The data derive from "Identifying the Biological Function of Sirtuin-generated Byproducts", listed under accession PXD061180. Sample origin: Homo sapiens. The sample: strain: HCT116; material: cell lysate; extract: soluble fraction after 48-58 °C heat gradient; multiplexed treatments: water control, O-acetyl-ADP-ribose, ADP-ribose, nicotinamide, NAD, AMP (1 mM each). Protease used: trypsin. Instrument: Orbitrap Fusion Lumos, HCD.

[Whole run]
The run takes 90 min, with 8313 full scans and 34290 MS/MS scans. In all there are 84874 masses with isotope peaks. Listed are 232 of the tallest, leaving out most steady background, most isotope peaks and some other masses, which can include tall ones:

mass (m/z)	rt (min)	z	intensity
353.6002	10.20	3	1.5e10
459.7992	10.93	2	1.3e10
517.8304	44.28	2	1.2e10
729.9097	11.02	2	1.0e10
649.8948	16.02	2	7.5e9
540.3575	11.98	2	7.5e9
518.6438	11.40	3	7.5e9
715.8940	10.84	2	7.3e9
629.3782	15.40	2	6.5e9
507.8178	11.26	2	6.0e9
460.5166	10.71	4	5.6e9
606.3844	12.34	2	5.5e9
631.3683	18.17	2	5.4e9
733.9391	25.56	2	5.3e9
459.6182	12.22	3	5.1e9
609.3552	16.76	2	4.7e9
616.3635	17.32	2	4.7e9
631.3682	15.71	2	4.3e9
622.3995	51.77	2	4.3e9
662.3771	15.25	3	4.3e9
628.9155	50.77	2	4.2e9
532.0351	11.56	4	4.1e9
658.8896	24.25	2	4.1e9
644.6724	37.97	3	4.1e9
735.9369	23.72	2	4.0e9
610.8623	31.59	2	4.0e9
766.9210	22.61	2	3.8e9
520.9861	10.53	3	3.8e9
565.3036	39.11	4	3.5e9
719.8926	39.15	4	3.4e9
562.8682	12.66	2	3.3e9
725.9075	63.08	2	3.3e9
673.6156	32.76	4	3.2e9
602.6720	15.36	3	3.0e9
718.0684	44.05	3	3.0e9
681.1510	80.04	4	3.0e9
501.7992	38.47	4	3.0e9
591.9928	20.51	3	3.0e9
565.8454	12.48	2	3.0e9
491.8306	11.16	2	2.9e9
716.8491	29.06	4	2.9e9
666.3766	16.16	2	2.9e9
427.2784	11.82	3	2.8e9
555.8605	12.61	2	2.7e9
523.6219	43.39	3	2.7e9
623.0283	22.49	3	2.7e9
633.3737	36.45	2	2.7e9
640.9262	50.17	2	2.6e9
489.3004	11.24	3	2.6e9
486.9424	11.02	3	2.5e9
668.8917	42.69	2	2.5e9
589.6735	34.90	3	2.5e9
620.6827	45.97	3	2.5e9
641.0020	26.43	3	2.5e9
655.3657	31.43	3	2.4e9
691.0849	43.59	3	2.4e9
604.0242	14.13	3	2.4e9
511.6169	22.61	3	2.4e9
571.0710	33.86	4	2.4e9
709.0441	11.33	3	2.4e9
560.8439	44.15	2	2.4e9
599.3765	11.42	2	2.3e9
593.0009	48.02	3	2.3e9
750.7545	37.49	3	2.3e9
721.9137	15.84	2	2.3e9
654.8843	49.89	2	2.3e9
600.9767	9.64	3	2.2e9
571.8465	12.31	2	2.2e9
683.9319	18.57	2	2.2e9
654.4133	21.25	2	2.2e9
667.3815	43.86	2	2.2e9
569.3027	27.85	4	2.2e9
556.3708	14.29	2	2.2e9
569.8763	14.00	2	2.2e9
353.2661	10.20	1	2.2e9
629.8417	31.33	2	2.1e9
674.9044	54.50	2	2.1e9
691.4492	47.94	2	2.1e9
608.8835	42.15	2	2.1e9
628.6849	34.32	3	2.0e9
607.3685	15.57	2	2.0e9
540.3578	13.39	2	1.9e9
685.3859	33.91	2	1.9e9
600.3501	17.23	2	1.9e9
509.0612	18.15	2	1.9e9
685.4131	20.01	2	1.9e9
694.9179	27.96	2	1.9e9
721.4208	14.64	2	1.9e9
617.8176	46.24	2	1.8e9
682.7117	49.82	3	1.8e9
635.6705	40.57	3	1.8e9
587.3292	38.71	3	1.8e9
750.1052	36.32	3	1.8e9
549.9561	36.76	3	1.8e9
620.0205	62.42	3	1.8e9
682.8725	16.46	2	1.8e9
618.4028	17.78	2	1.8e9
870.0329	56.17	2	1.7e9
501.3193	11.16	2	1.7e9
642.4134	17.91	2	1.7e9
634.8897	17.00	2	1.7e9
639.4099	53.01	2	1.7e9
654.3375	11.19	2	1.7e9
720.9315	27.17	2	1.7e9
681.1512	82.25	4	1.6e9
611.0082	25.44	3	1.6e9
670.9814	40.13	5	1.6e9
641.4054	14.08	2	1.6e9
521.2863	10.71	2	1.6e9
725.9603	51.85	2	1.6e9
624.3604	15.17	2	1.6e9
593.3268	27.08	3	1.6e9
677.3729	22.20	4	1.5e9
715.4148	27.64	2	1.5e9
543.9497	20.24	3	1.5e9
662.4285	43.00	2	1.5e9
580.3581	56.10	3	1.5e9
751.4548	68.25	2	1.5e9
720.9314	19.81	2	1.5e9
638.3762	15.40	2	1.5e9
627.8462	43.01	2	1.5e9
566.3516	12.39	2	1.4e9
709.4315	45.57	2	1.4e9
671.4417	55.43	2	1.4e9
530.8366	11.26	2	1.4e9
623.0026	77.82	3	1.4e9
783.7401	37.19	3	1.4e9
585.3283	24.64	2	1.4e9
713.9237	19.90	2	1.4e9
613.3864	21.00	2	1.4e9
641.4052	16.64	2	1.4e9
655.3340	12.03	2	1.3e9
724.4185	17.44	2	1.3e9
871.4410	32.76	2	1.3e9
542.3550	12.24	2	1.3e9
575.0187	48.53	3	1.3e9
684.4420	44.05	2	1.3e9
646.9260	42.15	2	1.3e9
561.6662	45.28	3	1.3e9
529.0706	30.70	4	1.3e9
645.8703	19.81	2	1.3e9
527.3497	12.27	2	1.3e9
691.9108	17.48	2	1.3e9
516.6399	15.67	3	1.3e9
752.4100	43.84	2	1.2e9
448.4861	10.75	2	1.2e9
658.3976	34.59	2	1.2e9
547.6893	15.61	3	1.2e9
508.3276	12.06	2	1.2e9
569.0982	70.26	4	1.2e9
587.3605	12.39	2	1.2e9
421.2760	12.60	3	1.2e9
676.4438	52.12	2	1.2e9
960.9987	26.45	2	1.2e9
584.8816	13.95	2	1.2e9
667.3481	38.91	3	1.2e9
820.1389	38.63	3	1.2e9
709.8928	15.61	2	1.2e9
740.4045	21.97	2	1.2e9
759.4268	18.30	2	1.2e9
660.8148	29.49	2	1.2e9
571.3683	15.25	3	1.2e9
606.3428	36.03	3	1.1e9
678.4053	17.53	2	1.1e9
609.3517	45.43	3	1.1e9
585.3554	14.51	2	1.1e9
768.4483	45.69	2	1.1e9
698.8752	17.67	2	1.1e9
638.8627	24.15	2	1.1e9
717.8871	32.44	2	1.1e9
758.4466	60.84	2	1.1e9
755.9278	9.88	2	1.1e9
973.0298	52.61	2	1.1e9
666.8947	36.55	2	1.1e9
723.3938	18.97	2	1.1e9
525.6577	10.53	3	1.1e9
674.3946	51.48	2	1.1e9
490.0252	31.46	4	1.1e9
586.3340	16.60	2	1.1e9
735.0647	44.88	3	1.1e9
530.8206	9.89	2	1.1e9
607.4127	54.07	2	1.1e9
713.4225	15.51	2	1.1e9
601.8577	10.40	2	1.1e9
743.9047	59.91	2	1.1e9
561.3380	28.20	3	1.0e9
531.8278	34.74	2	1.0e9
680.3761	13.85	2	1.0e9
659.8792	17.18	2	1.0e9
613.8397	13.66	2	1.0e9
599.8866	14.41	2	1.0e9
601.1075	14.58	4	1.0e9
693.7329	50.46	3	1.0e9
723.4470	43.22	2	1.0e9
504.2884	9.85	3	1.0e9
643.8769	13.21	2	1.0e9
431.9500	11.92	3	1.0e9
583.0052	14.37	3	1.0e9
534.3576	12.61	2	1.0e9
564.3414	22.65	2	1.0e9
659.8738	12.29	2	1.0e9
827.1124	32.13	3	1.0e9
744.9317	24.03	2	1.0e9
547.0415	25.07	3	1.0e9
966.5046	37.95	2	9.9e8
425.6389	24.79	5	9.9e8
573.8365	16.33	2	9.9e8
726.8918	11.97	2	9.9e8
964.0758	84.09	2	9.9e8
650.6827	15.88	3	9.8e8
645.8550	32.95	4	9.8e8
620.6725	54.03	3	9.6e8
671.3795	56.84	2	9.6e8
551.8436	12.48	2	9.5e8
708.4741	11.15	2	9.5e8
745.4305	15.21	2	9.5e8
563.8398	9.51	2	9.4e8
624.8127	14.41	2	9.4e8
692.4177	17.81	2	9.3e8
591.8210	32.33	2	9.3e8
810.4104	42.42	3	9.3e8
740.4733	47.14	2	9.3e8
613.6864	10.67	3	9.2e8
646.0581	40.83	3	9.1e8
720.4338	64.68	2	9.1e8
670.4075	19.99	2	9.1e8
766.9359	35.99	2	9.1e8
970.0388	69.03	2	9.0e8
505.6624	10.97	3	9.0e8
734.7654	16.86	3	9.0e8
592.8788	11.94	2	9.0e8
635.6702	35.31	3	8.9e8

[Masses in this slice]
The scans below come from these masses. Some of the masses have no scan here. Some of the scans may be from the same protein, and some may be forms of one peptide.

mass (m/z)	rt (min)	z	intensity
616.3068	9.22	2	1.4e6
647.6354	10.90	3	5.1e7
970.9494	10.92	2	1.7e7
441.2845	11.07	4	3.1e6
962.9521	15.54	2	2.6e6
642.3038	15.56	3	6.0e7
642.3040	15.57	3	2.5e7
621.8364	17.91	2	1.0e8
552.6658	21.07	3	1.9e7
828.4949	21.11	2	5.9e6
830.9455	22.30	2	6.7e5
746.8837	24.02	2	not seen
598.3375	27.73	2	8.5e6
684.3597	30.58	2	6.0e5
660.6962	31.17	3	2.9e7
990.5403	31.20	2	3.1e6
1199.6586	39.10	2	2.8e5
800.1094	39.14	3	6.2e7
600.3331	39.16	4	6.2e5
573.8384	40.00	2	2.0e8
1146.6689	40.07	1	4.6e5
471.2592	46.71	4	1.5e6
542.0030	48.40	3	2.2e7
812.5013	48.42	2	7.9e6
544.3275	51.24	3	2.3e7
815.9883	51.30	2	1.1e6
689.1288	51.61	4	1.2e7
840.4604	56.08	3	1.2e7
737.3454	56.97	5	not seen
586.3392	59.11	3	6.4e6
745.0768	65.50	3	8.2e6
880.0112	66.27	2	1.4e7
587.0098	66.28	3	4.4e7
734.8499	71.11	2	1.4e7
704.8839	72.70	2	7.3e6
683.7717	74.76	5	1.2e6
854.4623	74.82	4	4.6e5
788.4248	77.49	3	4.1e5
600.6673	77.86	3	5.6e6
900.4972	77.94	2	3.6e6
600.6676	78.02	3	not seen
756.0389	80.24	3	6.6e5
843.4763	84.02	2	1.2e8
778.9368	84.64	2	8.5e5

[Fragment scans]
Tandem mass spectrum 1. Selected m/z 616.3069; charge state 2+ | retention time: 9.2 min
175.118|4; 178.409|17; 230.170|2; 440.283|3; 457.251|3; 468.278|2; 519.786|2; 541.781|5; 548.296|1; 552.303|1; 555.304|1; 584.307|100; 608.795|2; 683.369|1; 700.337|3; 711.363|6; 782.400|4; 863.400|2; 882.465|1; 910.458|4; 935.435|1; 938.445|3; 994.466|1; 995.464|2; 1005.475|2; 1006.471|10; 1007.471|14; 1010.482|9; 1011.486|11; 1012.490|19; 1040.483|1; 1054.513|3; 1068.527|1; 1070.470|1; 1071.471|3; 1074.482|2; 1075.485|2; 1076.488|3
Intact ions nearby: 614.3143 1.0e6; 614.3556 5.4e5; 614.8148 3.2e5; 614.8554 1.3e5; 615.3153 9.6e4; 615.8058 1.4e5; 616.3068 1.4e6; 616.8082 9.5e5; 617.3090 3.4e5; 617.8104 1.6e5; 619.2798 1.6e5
Candidate: [+304.2071]-YGGEAQM[+15.9949]R (fairly high, 90%)
Explained peaks:
175.118  y1
468.278  b1
711.363  b4
782.400  b5
910.458  b6
457.251  y4-64
700.337  y7-64
440.283  a1
683.369  a4
882.465  a6
584.307  prec-64^2

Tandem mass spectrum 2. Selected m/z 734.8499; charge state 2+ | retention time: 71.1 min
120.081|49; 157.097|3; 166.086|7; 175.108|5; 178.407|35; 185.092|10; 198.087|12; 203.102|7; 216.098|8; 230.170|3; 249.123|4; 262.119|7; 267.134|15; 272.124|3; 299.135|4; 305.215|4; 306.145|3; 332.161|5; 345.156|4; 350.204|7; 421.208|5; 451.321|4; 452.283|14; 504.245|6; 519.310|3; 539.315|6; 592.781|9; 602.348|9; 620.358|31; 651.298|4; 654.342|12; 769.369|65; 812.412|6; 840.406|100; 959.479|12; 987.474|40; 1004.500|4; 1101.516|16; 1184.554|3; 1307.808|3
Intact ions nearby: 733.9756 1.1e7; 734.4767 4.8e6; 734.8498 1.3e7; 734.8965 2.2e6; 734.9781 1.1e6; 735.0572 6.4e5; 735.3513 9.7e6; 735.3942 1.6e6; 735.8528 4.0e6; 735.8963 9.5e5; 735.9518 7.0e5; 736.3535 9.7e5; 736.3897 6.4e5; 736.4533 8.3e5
Candidate: [+304.2071]-FSDDAFNTTF (high, 99%)
Explained peaks:
166.086  y1
267.134  y2
452.283  b1
539.315  b2
654.342  b3
769.369  b4
840.406  b5
987.474  b6
1101.516  b7
249.123  y2-18
1184.554  b8-18
812.412  a5
959.479  a6
175.108  int TT-28
185.092  int TT-18
198.087  int NT-18
203.102  int TT
216.098  int NT
262.119  int FN
120.081  F immonium
305.215  cleaved tag

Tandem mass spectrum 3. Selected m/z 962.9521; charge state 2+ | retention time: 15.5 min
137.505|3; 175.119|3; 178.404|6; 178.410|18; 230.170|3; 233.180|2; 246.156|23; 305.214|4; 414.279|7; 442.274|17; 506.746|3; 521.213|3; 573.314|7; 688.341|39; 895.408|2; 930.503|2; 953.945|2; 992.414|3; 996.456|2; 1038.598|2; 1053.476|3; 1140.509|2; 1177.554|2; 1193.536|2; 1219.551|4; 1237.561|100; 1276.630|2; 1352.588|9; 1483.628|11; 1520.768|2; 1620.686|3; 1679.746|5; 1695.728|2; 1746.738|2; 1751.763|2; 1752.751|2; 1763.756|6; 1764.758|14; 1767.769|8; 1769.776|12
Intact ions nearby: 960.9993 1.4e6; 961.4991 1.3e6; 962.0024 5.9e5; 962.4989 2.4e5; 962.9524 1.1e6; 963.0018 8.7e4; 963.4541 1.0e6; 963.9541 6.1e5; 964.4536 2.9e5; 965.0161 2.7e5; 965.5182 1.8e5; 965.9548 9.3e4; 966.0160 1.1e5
Candidate: [+304.2071]-HMDPSGTFVQC[+57.0215]DAR (high, 99%)
Explained peaks:
175.119  y1
246.156  y2
521.213  y4
895.408  y7
996.456  y8
1053.476  y9
1140.509  y10
1237.561  y11
1352.588  y12
1483.628  y13
442.274  b1
573.314  b2
688.341  b3
1177.554  b8
1276.630  b9
1679.746  b12
1219.551  y11-18
506.746  b7-18^2
414.279  a1
953.945  prec-18^2
305.214  cleaved tag

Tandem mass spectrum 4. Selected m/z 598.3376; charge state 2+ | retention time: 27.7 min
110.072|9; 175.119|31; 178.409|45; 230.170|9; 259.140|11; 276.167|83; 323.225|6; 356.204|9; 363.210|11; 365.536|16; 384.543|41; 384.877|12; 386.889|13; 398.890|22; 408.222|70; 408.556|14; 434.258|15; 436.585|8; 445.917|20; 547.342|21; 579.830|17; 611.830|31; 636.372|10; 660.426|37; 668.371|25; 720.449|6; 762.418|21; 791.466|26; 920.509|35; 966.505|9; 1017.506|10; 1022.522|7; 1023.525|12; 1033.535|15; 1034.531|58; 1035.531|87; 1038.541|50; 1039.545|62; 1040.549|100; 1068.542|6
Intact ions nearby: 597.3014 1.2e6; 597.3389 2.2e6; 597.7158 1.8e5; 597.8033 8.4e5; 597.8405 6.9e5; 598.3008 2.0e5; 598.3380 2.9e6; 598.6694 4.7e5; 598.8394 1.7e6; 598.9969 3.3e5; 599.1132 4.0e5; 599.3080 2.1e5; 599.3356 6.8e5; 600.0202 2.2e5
Candidate: [+304.2071]-ELLMETR (high, 99%)
Explained peaks:
175.119  y1
276.167  y2
762.418  y6
434.258  b1
547.342  b2
660.426  b3
791.466  b4
920.509  b5
259.140  y2-17

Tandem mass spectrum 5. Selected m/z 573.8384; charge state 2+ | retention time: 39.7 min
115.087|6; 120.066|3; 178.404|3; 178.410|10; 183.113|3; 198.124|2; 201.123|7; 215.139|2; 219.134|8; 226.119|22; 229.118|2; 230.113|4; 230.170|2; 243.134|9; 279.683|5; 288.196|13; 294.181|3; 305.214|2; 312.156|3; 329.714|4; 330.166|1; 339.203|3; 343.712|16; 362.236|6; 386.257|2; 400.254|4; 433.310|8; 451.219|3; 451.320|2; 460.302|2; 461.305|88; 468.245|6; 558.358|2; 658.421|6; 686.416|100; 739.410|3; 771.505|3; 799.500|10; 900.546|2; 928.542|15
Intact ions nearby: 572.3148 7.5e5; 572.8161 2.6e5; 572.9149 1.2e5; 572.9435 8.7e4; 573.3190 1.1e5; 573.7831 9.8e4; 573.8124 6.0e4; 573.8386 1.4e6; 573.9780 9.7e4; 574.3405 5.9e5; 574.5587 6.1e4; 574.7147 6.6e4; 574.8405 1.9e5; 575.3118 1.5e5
Candidate: [+304.2071]-GVPQIEVT (high, 99%)
Explained peaks:
120.066  y1
219.134  y2
362.236  b1
461.305  b2
558.358  b3
686.416  b4
799.500  b5
928.542  b6
201.123  y2-18
330.166  y3-18
433.310  a2
658.421  a4
771.505  a5
900.546  a6
198.124  int PQ-28
215.139  int IE-28
226.119  int PQ
229.118  int EV
243.134  int IE
339.203  int PQI
468.245  int PQIE
305.214  cleaved tag

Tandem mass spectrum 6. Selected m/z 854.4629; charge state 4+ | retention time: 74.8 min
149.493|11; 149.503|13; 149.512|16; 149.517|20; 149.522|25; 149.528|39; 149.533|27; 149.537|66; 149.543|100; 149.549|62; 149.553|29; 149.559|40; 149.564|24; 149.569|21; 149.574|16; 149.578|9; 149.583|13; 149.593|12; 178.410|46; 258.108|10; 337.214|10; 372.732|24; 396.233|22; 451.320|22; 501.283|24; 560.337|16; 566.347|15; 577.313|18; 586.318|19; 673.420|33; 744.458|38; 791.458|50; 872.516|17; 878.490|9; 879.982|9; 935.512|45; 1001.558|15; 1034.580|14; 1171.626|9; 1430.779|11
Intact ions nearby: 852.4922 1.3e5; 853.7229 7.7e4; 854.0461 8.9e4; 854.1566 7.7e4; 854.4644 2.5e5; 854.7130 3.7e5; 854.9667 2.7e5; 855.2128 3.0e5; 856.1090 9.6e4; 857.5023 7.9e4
Candidate: [+304.2071]-PSALAQETSLGAPEPLSGEQLVGSPQDK[+304.2071] (fairly high, 90%)
Explained peaks:
451.320  y1
566.347  y2
791.458  y4
396.233  y4^2
878.490  y5
935.512  y6
1034.580  y7
879.982  y14^2
560.337  b3
673.420  b4
744.458  b5
872.516  b6
1001.558  b7
1430.779  b12
1171.626  b9-18

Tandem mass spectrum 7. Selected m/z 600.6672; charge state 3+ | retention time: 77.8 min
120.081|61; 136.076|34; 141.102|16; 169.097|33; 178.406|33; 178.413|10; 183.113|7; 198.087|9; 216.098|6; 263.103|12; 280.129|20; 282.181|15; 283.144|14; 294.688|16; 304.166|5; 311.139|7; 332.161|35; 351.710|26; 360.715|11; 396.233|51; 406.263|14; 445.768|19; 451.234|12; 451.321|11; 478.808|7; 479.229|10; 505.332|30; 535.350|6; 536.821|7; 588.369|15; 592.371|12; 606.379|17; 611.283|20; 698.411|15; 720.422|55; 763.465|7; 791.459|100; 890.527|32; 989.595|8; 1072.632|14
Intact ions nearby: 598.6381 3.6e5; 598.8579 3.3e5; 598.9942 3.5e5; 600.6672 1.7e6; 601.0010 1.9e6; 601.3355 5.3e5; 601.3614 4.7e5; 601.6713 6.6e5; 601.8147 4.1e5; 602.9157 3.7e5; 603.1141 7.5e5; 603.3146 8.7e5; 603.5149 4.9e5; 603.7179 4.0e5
Candidate: [+304.2071]-TVTNAVVTVPAYFN (high, 99%)
Explained peaks:
280.129  y2
611.283  y5
406.263  b1
505.332  b2
606.379  b3
720.422  b4
791.459  b5
890.527  b6
989.595  b7
263.103  y2-17
588.369  b3-18
1072.632  b8-18
763.465  a5
141.102  int PA-28
169.097  int PA
198.087  int TN-18
216.098  int TN
283.144  int YF-28
311.139  int YF
332.161  int PAY
479.229  int PAYF
120.081  F immonium
136.076  Y immonium

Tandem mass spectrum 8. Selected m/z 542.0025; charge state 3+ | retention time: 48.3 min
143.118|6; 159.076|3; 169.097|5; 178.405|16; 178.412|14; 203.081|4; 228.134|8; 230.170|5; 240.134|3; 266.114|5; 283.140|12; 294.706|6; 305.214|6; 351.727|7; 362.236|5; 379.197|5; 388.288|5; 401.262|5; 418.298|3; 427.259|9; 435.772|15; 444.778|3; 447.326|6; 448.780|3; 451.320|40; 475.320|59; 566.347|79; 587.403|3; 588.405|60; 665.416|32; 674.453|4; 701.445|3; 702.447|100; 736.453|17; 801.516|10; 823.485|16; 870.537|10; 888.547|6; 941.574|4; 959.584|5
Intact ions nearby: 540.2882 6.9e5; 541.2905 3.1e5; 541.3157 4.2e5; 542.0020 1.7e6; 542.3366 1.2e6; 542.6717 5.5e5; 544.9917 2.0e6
Candidate: [+304.2071]-GILNVSAVDK[+304.2071] (high, 99%)
Explained peaks:
451.320  y1
566.347  y2
665.416  y3
736.453  y4
823.485  y5
362.236  b1
475.320  b2
588.405  b3
702.447  b4
801.516  b5
888.547  b6
959.584  b7
870.537  b6-18
941.574  b7-18
447.326  a2
674.453  a4
159.076  int SA
228.134  int LN
305.214  cleaved tag

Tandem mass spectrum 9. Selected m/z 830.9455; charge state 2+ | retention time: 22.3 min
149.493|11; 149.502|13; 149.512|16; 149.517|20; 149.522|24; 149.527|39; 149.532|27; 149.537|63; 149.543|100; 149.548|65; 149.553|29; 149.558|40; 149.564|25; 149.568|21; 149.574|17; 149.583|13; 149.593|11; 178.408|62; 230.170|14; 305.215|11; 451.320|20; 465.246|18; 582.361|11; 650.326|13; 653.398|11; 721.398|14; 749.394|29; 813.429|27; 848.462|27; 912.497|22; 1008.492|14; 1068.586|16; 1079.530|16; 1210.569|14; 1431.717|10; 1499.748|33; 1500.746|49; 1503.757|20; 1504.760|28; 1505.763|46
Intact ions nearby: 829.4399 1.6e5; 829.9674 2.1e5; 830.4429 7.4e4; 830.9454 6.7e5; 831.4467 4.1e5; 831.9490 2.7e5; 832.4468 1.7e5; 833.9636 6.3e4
Candidate: [+304.2071]-C[+57.0215]QGVVC[+57.0215]AMK[+304.2071] (high, 99%)
Explained peaks:
451.320  y1
582.361  y2
653.398  y3
813.429  y4
912.497  y5
1068.586  y7
465.246  b1
650.326  b3
749.394  b4
848.462  b5
1008.492  b6
1079.530  b7
1210.569  b8
721.398  a4
305.215  cleaved tag

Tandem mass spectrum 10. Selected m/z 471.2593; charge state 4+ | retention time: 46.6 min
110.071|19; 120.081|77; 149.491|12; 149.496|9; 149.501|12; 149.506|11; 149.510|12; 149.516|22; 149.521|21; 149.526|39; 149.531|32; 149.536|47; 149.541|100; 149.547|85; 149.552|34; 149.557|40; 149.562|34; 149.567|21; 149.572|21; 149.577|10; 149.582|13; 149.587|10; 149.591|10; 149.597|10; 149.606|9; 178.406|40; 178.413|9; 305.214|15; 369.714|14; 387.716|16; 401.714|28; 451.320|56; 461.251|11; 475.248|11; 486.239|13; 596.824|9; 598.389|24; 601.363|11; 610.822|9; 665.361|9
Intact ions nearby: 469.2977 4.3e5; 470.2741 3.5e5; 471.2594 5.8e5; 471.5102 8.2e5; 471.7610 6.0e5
Candidate: [+304.2071]-M[+15.9949]VNHFIAEFK[+304.2071] and a sodium ion in place of a proton (+21.982 Da), position not fixed by the fragments (fairly high, 90%)
Explained peaks:
451.320  y1
598.389  y2
665.361  b3
401.714  b4^2
475.248  b5^2
601.363  b3-64
110.071  H immonium
120.081  F immonium
305.214  cleaved tag

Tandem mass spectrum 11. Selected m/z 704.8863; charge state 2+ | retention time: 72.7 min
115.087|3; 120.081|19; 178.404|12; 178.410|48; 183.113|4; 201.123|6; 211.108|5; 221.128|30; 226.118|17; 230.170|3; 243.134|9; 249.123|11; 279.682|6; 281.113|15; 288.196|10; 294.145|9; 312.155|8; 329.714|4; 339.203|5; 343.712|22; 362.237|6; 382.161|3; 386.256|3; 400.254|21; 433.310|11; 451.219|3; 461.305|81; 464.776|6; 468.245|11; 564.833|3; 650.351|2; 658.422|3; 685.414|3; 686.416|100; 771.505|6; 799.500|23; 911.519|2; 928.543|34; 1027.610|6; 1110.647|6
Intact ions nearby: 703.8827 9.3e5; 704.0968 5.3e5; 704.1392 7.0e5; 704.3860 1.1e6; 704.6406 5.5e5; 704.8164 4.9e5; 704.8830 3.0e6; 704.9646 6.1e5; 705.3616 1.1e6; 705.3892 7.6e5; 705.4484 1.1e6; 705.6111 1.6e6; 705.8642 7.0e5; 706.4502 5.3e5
Against scan 5, the neutral mass is about 262.10 Da heavier. The peaks in common include that scan's b1, b2, b4, b5 and b6. Moved by the same mass: that scan's y1 to 382.161 (y3 here).
Candidate: [+304.2071]-GVPQIEVTFD (high, 99%)
Explained peaks:
281.113  y2
382.161  y3
362.237  b1
461.305  b2
686.416  b4
799.500  b5
928.543  b6
1027.610  b7
911.519  b6-17
1110.647  b8-18
433.310  a2
658.422  a4
771.505  a5
183.113  int VT-18
201.123  int VT
221.128  int TF-28
226.118  int PQ
243.134  int IE
249.123  int TF
339.203  int PQI
468.245  int PQIE
120.081  F immonium

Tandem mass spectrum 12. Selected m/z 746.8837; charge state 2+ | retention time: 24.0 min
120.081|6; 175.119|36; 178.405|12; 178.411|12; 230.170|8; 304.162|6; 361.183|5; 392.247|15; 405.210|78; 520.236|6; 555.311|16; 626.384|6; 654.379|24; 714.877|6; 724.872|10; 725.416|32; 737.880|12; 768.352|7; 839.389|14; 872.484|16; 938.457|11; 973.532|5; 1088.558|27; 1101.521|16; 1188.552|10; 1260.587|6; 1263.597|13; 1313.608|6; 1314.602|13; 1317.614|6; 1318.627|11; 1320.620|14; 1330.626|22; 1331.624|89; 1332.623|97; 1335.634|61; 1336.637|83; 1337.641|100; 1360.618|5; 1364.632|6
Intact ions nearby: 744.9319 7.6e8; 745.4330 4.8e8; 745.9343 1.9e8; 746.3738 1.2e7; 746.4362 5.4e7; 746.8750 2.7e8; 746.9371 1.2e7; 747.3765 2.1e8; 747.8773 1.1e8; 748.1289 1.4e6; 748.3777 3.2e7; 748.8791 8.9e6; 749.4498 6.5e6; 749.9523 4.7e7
Candidate: [+304.2071]-SYVAFTDTER (high, 99%)
Explained peaks:
175.119  y1
304.162  y2
405.210  y3
520.236  y4
768.352  y6
839.389  y7
938.457  y8
1101.521  y9
392.247  b1
555.311  b2
654.379  b3
725.416  b4
872.484  b5
973.532  b6
1088.558  b7
626.384  a3
737.880  prec-18^2
120.081  F immonium

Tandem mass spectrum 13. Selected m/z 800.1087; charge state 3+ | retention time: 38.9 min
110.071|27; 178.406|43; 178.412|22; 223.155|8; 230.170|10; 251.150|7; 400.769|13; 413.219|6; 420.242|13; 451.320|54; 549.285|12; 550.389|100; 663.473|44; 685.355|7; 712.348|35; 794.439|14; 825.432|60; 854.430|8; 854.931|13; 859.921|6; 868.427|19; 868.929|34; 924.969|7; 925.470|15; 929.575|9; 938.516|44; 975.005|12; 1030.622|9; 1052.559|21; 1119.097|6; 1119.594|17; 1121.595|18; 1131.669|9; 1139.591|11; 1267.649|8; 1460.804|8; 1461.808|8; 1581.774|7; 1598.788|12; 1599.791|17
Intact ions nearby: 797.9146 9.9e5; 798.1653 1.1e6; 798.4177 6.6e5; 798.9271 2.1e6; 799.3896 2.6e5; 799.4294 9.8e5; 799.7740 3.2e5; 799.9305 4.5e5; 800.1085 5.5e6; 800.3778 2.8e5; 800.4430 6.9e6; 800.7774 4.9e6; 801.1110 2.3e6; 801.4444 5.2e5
Candidate: [+304.2071]-DEYLINSQTTEHIVK[+304.2071] (high, 99%)
Explained peaks:
451.320  y1
550.389  y2
663.473  y3
400.769  y4^2
929.575  y5
1030.622  y6
1131.669  y7
1460.804  y10
420.242  b1
549.285  b2
712.348  b3
825.432  b4
938.516  b5
1052.559  b6
1139.591  b7
1267.649  b8
1598.788  b11
868.427  b12^2
924.969  b13^2
1581.774  b11-17
859.921  b12-17^2
794.439  prec-17^3
223.155  int HI-28
251.150  int HI
110.071  H immonium
868.929  b12^2 13C
1461.808  y10 13C
1599.791  b11 13C

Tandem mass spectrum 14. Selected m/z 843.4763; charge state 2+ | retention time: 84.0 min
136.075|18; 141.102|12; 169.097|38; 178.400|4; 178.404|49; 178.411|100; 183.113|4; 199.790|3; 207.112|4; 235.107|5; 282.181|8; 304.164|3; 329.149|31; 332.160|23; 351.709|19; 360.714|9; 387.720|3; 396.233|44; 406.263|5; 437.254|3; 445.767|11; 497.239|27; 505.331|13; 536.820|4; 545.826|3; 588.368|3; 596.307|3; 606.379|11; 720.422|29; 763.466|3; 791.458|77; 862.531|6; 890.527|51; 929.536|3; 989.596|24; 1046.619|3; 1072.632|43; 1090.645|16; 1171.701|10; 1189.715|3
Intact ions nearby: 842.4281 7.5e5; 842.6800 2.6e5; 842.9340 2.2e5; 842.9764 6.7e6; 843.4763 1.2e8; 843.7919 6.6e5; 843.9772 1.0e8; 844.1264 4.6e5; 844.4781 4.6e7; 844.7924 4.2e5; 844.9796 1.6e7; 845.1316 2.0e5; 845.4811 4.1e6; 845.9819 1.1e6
Compared with scan 7, the neutral mass is about 114.04 Da lighter. The peaks in common include that scan's b1, b2, b3, b4, b5, b6 and b7. Moved by the same mass: that scan's y5 to 497.239 (y4 here).
Candidate: [+304.2071]-TVTNAVVTVPAYF (high, 99%)
Explained peaks:
329.149  y2
497.239  y4
596.307  y5
406.263  b1
505.331  b2
606.379  b3
720.422  b4
791.458  b5
890.527  b6
989.596  b7
1090.645  b8
1189.715  b9
588.368  b3-18
1072.632  b8-18
1171.701  b9-18
763.466  a5
862.531  a6
141.102  int PA-28
169.097  int PA
207.112  int AY-28
235.107  int AY
332.160  int PAY
136.075  Y immonium

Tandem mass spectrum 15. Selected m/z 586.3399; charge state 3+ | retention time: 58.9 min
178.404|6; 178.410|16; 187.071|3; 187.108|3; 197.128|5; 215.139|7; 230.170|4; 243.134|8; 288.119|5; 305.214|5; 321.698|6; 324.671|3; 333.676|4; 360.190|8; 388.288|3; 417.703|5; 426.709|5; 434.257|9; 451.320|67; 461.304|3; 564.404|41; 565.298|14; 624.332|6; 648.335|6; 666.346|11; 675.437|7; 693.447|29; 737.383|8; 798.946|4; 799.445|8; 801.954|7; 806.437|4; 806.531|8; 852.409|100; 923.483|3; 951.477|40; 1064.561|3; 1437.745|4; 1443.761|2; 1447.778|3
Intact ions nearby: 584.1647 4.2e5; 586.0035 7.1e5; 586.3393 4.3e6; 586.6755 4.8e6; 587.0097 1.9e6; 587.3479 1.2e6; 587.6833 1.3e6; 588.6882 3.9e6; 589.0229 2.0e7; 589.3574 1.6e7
Candidate: [+304.2071]-EMTADVIELK[+304.2071] (high, 99%)
Explained peaks:
451.320  y1
564.404  y2
693.447  y3
806.531  y4
434.257  b1
565.298  b2
666.346  b3
737.383  b4
852.409  b5
951.477  b6
1064.561  b7
675.437  y3-18
648.335  b3-18
923.483  a6
187.071  int AD
215.139  int IE-28
243.134  int IE
288.119  int TAD
305.214  cleaved tag

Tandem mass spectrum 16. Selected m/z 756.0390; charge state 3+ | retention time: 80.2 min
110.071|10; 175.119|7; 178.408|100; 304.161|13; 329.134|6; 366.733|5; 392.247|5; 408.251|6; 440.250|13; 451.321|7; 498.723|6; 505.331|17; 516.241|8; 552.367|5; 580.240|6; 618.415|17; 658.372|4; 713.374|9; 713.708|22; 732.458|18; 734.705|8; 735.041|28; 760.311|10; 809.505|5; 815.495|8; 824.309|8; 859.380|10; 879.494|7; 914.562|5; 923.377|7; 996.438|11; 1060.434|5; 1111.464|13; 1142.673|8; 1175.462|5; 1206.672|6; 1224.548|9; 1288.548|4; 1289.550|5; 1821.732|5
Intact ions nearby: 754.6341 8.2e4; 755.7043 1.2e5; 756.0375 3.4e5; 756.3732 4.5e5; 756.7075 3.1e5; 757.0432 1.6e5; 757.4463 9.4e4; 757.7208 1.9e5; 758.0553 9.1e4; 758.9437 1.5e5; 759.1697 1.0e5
Candidate: [+304.2071]-SLINM[+15.9949]VLDHVEDM[+15.9949]EER (high, 99%)
Explained peaks:
175.119  y1
304.161  y2
580.240  y4
824.309  y6
923.377  y7
1060.434  y8
1175.462  y9
1288.548  y10
392.247  b1
505.331  b2
618.415  b3
732.458  b4
879.494  b5
1206.672  b8
516.241  y4-64
760.311  y6-64
859.380  y7-64
996.438  y8-64
1111.464  y9-64
1224.548  y10-64
815.495  b5-64
914.562  b6-64
1142.673  b8-64
734.705  prec-64^3
110.071  H immonium
1289.550  y10 13C

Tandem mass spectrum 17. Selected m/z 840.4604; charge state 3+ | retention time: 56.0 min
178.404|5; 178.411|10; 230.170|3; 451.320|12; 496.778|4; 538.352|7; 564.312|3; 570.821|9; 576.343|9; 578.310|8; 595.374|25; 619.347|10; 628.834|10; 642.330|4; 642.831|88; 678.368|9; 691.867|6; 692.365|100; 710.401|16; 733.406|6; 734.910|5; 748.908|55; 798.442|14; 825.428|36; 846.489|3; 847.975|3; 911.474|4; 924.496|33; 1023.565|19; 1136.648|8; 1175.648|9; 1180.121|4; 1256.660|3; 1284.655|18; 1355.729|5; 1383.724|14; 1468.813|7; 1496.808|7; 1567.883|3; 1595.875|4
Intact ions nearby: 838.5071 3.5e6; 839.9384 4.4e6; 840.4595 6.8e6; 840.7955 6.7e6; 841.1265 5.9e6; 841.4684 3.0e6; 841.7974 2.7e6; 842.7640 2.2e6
Candidate: [+304.2071]-RDPAFTYEVIVVDDGSK[+304.2071] (high, 99%)
Explained peaks:
451.320  y1
538.352  y2
595.374  y3
710.401  y4
825.428  y5
924.496  y6
1023.565  y7
1136.648  y8
576.343  b2
496.778  b6^2
578.310  b7^2
1284.655  b8
642.831  b8^2
1383.724  b9
692.365  b9^2
1496.808  b10
748.908  b10^2
1595.875  b11
798.442  b11^2
847.975  b12^2
1256.660  a8
1355.729  a9
1468.813  a10
1567.883  a11

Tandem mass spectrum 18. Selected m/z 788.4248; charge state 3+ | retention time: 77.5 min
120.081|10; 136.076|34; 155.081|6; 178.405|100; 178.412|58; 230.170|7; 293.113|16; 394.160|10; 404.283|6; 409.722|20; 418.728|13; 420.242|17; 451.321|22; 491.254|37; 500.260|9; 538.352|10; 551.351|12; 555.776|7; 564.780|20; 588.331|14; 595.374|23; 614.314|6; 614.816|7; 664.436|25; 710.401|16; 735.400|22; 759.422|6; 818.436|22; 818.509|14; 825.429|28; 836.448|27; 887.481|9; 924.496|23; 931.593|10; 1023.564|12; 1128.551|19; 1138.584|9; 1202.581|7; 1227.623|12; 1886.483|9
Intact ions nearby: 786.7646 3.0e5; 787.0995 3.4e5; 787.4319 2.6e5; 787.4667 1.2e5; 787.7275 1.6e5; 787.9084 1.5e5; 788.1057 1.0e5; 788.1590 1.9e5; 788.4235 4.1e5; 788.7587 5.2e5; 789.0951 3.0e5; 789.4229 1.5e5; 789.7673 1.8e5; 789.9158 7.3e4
Against scan 17, this peptide measures about 156.11 Da lighter. Recurring here: scan 17's y1, y2, y3, y4, y5, y6 and y7. Shifted by that mass: that scan's b2 to 420.242 (b1 here), b8 to 1128.551 (b7 here), b9 to 1227.623 (b8 here).
Candidate: [+304.2071]-DPAFTYEVIVVDDGSK[+304.2071] (high, 99%)
Explained peaks:
451.321  y1
538.352  y2
595.374  y3
710.401  y4
825.429  y5
924.496  y6
1023.564  y7
420.242  b1
588.331  b3
735.400  b4
836.448  b5
1128.551  b7
1227.623  b8
818.436  b5-18
293.113  int YE
394.160  int TYE
120.081  F immonium
136.076  Y immonium

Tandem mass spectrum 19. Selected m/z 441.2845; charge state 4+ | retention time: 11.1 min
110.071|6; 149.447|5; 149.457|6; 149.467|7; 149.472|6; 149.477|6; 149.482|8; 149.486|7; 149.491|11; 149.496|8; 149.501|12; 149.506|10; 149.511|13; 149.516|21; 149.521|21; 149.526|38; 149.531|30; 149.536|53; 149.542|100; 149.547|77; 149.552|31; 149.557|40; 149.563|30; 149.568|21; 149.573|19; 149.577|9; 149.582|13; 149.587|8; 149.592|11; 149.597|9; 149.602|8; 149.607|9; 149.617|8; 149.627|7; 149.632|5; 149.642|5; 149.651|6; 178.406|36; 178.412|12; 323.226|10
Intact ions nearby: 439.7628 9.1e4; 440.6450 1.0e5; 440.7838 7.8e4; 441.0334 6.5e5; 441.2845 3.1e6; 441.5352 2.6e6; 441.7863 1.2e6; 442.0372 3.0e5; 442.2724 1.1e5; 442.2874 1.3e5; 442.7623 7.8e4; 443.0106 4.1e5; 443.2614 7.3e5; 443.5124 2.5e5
Candidate: no reliable match

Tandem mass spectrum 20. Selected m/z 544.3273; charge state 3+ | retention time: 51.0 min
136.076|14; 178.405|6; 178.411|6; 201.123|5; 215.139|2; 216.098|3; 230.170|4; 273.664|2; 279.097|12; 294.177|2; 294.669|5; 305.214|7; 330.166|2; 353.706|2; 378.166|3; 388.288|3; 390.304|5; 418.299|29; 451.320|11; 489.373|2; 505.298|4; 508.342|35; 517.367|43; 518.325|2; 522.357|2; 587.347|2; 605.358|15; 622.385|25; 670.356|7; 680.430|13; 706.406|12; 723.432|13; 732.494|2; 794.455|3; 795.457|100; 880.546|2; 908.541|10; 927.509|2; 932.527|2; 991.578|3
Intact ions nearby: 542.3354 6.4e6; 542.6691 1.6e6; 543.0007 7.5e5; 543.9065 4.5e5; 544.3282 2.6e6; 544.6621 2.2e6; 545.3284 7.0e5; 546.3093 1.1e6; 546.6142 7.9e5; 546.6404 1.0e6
Candidate: [+304.2071]-LVYDITNGK[+304.2071] (high, 99%)
Explained peaks:
451.320  y1
508.342  y2
622.385  y3
723.432  y4
418.299  b1
517.367  b2
680.430  b3
795.457  b4
908.541  b5
605.358  y3-17
706.406  y4-17
353.706  y4-17^2
991.578  b6-18
390.304  a1
489.373  a2
880.546  a5
215.139  int IT
216.098  int TN
279.097  int YD
330.166  int DIT
378.166  int VYD
136.076  Y immonium
305.214  cleaved tag

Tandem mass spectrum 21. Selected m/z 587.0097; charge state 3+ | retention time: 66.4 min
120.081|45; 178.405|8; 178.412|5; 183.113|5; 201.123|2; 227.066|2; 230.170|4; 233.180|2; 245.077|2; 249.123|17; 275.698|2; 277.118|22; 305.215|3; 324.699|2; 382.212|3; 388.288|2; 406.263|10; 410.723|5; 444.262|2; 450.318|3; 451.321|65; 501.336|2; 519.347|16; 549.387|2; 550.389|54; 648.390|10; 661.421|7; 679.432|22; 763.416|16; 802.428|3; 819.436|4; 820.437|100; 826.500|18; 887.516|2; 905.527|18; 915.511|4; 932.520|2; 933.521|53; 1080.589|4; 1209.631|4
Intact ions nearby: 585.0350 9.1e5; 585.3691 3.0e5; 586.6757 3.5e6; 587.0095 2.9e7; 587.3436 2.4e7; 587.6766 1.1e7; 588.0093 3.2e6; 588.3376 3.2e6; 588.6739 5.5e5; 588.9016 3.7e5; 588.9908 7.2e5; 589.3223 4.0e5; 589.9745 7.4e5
Candidate: [+304.2071]-TIEDGIFEVK[+304.2071] (high, 99%)
Explained peaks:
451.321  y1
550.389  y2
275.698  y2^2
679.432  y3
826.500  y4
406.263  b1
519.347  b2
648.390  b3
763.416  b4
820.437  b5
933.521  b6
1080.589  b7
1209.631  b8
661.421  y3-18
501.336  b2-18
802.428  b5-18
915.511  b6-18
905.527  a6
227.066  int ED-18
245.077  int ED
249.123  int FE-28
277.118  int FE
120.081  F immonium
305.215  cleaved tag

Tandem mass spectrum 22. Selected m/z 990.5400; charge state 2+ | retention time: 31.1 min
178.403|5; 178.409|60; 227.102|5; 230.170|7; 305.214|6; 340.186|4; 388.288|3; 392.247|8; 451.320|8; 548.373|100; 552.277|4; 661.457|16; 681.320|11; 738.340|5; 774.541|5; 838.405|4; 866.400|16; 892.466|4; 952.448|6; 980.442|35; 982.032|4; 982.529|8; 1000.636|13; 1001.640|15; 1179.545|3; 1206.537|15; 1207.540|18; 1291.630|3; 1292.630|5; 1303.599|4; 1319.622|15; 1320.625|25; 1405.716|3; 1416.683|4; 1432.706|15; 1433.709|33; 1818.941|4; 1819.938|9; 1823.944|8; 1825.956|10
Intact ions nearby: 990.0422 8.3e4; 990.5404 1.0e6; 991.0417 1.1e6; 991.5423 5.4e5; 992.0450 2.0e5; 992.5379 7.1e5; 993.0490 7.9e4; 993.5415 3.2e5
Candidate: [+304.2071]-SC[+57.0215]EGQNPELLPK[+304.2071] (high, 99%)
Explained peaks:
451.320  y1
548.373  y2
661.457  y3
774.541  y4
1000.636  y6
392.247  b1
552.277  b2
681.320  b3
738.340  b4
866.400  b5
980.442  b6
1206.537  b8
1319.622  b9
1432.706  b10
838.405  a5
952.448  a6
1291.630  a9
982.032  prec-17^2
227.102  int PE
340.186  int PEL
305.214  cleaved tag
982.529  prec-17^2 13C
1001.640  y6 13C
1207.540  b8 13C
1292.630  a9 13C

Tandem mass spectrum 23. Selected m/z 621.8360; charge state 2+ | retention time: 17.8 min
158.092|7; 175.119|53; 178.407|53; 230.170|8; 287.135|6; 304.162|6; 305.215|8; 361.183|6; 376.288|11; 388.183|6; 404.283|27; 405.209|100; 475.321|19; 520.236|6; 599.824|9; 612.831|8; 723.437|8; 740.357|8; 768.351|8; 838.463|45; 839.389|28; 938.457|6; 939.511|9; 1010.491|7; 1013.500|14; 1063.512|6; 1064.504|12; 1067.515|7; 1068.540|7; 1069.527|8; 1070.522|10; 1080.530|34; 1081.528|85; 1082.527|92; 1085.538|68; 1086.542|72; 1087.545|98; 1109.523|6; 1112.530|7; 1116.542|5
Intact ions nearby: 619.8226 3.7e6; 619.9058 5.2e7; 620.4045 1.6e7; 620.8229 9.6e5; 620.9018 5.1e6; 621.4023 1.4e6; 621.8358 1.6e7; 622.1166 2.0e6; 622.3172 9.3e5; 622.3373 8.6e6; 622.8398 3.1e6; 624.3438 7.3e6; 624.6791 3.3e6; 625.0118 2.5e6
Against scan 12, the neutral mass is about 250.10 Da lighter. The peaks in common include scan 12's y1, y2, y3, y4, y6 and y7. Shifted by that mass: that scan's b3 to 404.283 (b1 here), b4 to 475.321 (b2 here), b6 to 723.437 (b4 here), b7 to 838.463 (b5 here).
Candidate: [+304.2071]-VAFTDTER (high, 99%)
Explained peaks:
175.119  y1
304.162  y2
405.209  y3
520.236  y4
768.351  y6
839.389  y7
404.283  b1
475.321  b2
723.437  b4
838.463  b5
939.511  b6
158.092  y1-17
287.135  y2-17
388.183  y3-17
376.288  a1
612.831  prec-18^2
305.215  cleaved tag

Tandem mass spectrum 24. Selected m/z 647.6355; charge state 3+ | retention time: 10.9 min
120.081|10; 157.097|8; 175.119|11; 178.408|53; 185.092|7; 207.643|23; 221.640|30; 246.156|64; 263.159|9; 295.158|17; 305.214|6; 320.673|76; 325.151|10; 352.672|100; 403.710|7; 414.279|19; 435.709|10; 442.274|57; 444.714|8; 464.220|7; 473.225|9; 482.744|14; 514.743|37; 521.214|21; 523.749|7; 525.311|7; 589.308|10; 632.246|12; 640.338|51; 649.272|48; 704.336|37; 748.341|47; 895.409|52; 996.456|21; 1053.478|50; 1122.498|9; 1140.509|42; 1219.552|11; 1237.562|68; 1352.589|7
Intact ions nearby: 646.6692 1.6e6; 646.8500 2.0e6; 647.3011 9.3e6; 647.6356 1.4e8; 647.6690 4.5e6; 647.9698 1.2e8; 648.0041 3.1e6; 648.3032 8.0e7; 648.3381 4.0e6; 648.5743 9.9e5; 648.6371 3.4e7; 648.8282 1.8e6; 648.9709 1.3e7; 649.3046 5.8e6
Against scan 3, the neutral mass is about 16.00 Da heavier. Shared peaks include scan 3's y2, y4, y7, y8, y9, y10, y11 and y12. Moved by the same mass: that scan's b2 to 589.308, b3 to 704.336.
Candidate: [+304.2071]-HM[+15.9949]DPSGTFVQC[+57.0215]DAR (high, 99%)
Explained peaks:
175.119  y1
246.156  y2
521.214  y4
649.272  y5
748.341  y6
895.409  y7
996.456  y8
1053.478  y9
1140.509  y10
1237.562  y11
1352.589  y12
442.274  b1
221.640  b1^2
589.308  b2
295.158  b2^2
704.336  b3
352.672  b3^2
444.714  b5^2
473.225  b6^2
523.749  b7^2
632.246  y5-17
1122.498  y10-18
1219.552  y11-18
525.311  b2-64
640.338  b3-64
435.709  b5-18^2
464.220  b6-18^2
514.743  b7-18^2
414.279  a1
157.097  int PS-28
185.092  int PS
120.081  F immonium
305.214  cleaved tag

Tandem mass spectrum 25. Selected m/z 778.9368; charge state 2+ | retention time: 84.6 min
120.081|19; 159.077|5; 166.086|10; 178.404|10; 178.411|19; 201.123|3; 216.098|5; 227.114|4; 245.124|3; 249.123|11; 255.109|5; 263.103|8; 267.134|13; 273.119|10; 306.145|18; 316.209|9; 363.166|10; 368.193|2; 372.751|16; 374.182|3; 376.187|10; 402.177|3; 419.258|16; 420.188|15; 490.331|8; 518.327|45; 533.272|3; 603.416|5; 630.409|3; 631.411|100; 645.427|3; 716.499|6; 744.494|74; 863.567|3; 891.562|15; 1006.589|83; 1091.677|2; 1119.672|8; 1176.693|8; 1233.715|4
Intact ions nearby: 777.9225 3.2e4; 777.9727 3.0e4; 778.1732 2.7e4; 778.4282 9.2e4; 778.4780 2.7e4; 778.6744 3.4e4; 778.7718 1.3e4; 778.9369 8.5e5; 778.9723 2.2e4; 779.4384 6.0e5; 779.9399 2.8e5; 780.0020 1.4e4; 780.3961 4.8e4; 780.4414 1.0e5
Candidate: [+304.2071]-NVLIFDLGGGTF (high, 99%)
Explained peaks:
166.086  y1
267.134  y2
419.258  b1
518.327  b2
631.411  b3
744.494  b4
891.562  b5
1006.589  b6
1119.672  b7
1176.693  b8
1233.715  b9
249.123  y2-18
306.145  y3-18
363.166  y4-18
420.188  y5-18
533.272  y6-18
490.331  a2
603.416  a3
716.499  a4
863.567  a5
1091.677  a7
159.077  int GT
216.098  int GGT
263.103  int FD
273.119  int GGGT
376.187  int IFD
120.081  F immonium

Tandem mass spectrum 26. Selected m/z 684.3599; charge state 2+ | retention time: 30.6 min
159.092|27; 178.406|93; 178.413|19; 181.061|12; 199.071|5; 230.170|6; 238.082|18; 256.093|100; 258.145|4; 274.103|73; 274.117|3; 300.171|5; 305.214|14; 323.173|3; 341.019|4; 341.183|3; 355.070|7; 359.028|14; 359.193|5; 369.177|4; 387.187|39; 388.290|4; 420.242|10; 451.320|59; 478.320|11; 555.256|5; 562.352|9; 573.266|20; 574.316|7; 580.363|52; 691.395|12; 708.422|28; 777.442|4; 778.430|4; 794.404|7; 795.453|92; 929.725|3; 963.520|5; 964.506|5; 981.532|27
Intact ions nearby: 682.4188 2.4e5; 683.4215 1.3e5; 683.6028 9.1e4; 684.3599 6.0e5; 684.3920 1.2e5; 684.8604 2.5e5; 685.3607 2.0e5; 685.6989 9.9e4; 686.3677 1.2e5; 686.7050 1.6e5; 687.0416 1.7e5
Candidate: [+42.0106]-SSGLWSQEK[+304.2071] (high, 99%)
Explained peaks:
451.320  y1
580.363  y2
708.422  y3
795.453  y4
981.532  y5
274.103  b3
387.187  b4
573.266  b5
562.352  y2-18
691.395  y3-17
777.442  y4-18
778.430  y4-17
963.520  y5-18
964.506  y5-17
199.071  b2-18
256.093  b3-18
369.177  b4-18
555.256  b5-18
359.193  a4
258.145  int SGL
274.117  int WS
300.171  int LW
159.092  W immonium
305.214  cleaved tag

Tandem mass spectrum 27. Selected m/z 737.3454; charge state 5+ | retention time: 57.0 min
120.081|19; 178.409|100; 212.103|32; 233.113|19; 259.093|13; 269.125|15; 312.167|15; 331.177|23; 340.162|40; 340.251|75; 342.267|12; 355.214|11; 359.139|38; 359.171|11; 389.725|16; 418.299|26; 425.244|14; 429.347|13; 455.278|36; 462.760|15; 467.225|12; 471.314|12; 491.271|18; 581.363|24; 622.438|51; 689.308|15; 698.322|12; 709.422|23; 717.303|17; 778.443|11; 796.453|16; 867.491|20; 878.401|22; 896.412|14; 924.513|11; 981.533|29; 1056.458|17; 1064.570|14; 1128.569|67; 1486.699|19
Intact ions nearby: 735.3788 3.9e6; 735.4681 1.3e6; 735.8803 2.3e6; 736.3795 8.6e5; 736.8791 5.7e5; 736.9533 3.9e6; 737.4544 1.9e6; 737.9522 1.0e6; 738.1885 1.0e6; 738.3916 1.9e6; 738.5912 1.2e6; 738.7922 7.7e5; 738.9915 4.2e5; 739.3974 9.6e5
Candidate: [+304.2071]-LYQSAGGM[+15.9949]PGGM[+15.9949]PGGFPGGGAPPSGGASSGPTIEEVD (fairly high, 90%)
Explained peaks:
233.113  y2
418.299  b1
581.363  b2
709.422  b3
796.453  b4
867.491  b5
924.513  b6
981.533  b7
1128.569  b8
1486.699  b12
778.443  b4-18
1064.570  b8-64
212.103  int PGG
269.125  int PGGG
340.162  int PGGGA
359.139  int GGM[+15.9949]P
359.171  int PGGF
467.225  int PPSGGA
120.081  F immonium

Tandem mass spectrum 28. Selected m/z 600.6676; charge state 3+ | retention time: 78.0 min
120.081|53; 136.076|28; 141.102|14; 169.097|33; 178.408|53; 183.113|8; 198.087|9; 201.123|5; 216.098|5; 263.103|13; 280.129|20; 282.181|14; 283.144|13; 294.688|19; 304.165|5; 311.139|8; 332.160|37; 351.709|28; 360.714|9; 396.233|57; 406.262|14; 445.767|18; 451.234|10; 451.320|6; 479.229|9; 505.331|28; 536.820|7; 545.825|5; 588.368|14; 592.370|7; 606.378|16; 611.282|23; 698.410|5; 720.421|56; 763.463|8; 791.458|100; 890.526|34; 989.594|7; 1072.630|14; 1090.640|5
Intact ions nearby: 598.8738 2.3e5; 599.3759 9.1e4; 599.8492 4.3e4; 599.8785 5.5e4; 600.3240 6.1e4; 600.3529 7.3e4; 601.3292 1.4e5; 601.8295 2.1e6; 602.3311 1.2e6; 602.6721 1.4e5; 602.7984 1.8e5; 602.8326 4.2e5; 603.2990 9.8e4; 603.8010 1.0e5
Same precursor as scan 7 and at about the same time. Recurring here: scan 7's b2, b3, b4, b5, b6, b7, y2 and y5.
Candidate: [+304.2071]-TVTNAVVTVPAYFN (high, 99%)
Explained peaks:
280.129  y2
611.282  y5
406.262  b1
505.331  b2
606.378  b3
720.421  b4
791.458  b5
890.526  b6
989.594  b7
1090.640  b8
263.103  y2-17
588.368  b3-18
1072.630  b8-18
763.463  a5
141.102  int PA-28
169.097  int PA
183.113  int VT-18
198.087  int TN-18
201.123  int VT
216.098  int TN
283.144  int YF-28
311.139  int YF
332.160  int PAY
479.229  int PAYF
120.081  F immonium
136.076  Y immonium

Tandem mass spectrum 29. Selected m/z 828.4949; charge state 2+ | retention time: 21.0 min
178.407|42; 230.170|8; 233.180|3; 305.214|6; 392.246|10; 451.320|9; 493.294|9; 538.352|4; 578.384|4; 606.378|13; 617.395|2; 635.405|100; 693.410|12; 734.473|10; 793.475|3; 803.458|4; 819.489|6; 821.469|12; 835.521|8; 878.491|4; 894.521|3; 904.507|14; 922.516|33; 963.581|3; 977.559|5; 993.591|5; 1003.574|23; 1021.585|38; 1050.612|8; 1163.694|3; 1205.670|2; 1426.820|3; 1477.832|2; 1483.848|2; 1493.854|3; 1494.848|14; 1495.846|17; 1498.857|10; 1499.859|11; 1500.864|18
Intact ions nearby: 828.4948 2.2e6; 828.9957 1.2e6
Candidate: [+304.2071]-STLSQTVPSK[+304.2071] (high, 99%)
Explained peaks:
451.320  y1
538.352  y2
635.405  y3
734.473  y4
835.521  y5
963.581  y6
1050.612  y7
1163.694  y8
392.246  b1
493.294  b2
606.378  b3
693.410  b4
821.469  b5
922.516  b6
1021.585  b7
1205.670  b9
617.395  y3-18
803.458  b5-18
904.507  b6-18
1003.574  b7-18
578.384  a3
793.475  a5
894.521  a6
993.591  a7
819.489  prec-18^2
305.214  cleaved tag

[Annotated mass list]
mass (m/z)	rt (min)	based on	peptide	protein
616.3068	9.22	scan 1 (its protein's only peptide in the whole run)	[+304.2071]-YGGEAQM[+15.9949]R	NUP155 (rests on one peptide)
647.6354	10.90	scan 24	[+304.2071]-HM[+15.9949]DPSGTFVQC[+57.0215]DAR	PSMA5
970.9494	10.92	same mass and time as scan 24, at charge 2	[+304.2071]-HM[+15.9949]DPSGTFVQC[+57.0215]DAR	PSMA5
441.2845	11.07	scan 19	unlabelled	-
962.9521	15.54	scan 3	[+304.2071]-HMDPSGTFVQC[+57.0215]DAR	PSMA5
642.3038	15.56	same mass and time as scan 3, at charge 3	[+304.2071]-HMDPSGTFVQC[+57.0215]DAR	PSMA5
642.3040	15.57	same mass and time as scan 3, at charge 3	[+304.2071]-HMDPSGTFVQC[+57.0215]DAR	PSMA5
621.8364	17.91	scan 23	[+304.2071]-VAFTDTER	HSPA8 (or a close relative)
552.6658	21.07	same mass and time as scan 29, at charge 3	[+304.2071]-STLSQTVPSK[+304.2071]	ANLN
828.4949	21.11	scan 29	[+304.2071]-STLSQTVPSK[+304.2071]	ANLN
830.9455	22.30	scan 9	[+304.2071]-C[+57.0215]QGVVC[+57.0215]AMK[+304.2071]	CSDE1
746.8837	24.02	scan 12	[+304.2071]-SYVAFTDTER	HSPA8 (or a close relative)
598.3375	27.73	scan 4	[+304.2071]-ELLMETR	ERCC6L
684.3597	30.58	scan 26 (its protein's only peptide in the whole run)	[+42.0106]-SSGLWSQEK[+304.2071]	CYLD (rests on one peptide)
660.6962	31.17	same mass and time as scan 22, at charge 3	[+304.2071]-SC[+57.0215]EGQNPELLPK[+304.2071]	ANLN
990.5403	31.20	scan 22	[+304.2071]-SC[+57.0215]EGQNPELLPK[+304.2071]	ANLN
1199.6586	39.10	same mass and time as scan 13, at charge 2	[+304.2071]-DEYLINSQTTEHIVK[+304.2071]	IARS2
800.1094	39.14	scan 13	[+304.2071]-DEYLINSQTTEHIVK[+304.2071]	IARS2
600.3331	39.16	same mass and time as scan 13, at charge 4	[+304.2071]-DEYLINSQTTEHIVK[+304.2071]	IARS2
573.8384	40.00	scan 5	[+304.2071]-GVPQIEVT	HSPA8 (or a close relative)
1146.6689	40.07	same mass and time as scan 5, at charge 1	[+304.2071]-GVPQIEVT	HSPA8 (or a close relative)
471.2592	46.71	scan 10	[+304.2071]-M[+15.9949]VNHFIAEFK[+304.2071] with a sodium ion in place of a proton (+21.982 Da) (unlocalised)	HSPA8
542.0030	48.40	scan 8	[+304.2071]-GILNVSAVDK[+304.2071]	HSPA8
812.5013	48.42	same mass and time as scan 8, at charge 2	[+304.2071]-GILNVSAVDK[+304.2071]	HSPA8
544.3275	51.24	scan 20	[+304.2071]-LVYDITNGK[+304.2071]	RAB10
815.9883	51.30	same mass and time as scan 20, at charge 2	[+304.2071]-LVYDITNGK[+304.2071]	RAB10
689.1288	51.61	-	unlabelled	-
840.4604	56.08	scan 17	[+304.2071]-RDPAFTYEVIVVDDGSK[+304.2071]	ALG5
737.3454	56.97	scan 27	[+304.2071]-LYQSAGGM[+15.9949]PGGM[+15.9949]PGGFPGGGAPPSGGASSGPTIEEVD	HSPA8
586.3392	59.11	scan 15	[+304.2071]-EMTADVIELK[+304.2071]	IARS2
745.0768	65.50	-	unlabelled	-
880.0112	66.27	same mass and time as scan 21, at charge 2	[+304.2071]-TIEDGIFEVK[+304.2071]	HSPA8 (or a close relative)
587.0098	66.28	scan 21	[+304.2071]-TIEDGIFEVK[+304.2071]	HSPA8 (or a close relative)
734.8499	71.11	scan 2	[+304.2071]-FSDDAFNTTF	RAB10
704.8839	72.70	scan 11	[+304.2071]-GVPQIEVTFD	HSPA8 (or a close relative)
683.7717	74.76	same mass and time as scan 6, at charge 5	[+304.2071]-PSALAQETSLGAPEPLSGEQLVGSPQDK[+304.2071]	ERCC6L
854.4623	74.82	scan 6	[+304.2071]-PSALAQETSLGAPEPLSGEQLVGSPQDK[+304.2071]	ERCC6L
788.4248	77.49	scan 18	[+304.2071]-DPAFTYEVIVVDDGSK[+304.2071]	ALG5
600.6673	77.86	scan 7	[+304.2071]-TVTNAVVTVPAYFN	HSPA8
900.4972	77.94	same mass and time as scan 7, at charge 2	[+304.2071]-TVTNAVVTVPAYFN	HSPA8
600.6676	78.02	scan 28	[+304.2071]-TVTNAVVTVPAYFN	HSPA8
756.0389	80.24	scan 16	[+304.2071]-SLINM[+15.9949]VLDHVEDM[+15.9949]EER	ERCC6L
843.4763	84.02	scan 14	[+304.2071]-TVTNAVVTVPAYF	HSPA8
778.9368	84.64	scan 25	[+304.2071]-NVLIFDLGGGTF	HSPA8 (or a close relative)

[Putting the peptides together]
- Scans 2 and 20: 2 peptides of Ras-related protein Rab-10 (RAB10, P61026). These scans cover residues 29-38 and 87-95 of its 200 residues.
- Scans 4, 6 and 16: 3 peptides of DNA excision repair protein ERCC-6-like (ERCC6L, Q2NKX8). These scans cover residues 392-398, 1098-1113 and 1165-1192 of its 1250 residues.
- Scans 5, 7, 8, 10, 11, 12, 14, 21, 23, 25, 27 and 28: 11 peptides of Heat shock cognate 71 kDa protein (HSPA8, P11142). These scans cover residues 40-49, 138-151, 194-205, 211-220, 237-246, 470-479, 484-493 and 610-646 of its 646 residues. 6 of the peptides could also come from a close relative.
- Scans 13 and 15: 2 peptides of Isoleucine--tRNA ligase, mitochondrial (IARS2, Q9NSE4). These scans cover residues 541-555 and 948-957 of its 1012 residues.
- Scans 17 and 18: 2 peptides of Dolichyl-phosphate beta-glucosyltransferase (ALG5, Q9Y673). These scans cover residues 97-113 of its 324 residues.
- Scans 22 and 29: 2 peptides of Anillin (ANLN, Q9NQW6). These scans cover residues 308-319 and 336-345 of its 1124 residues.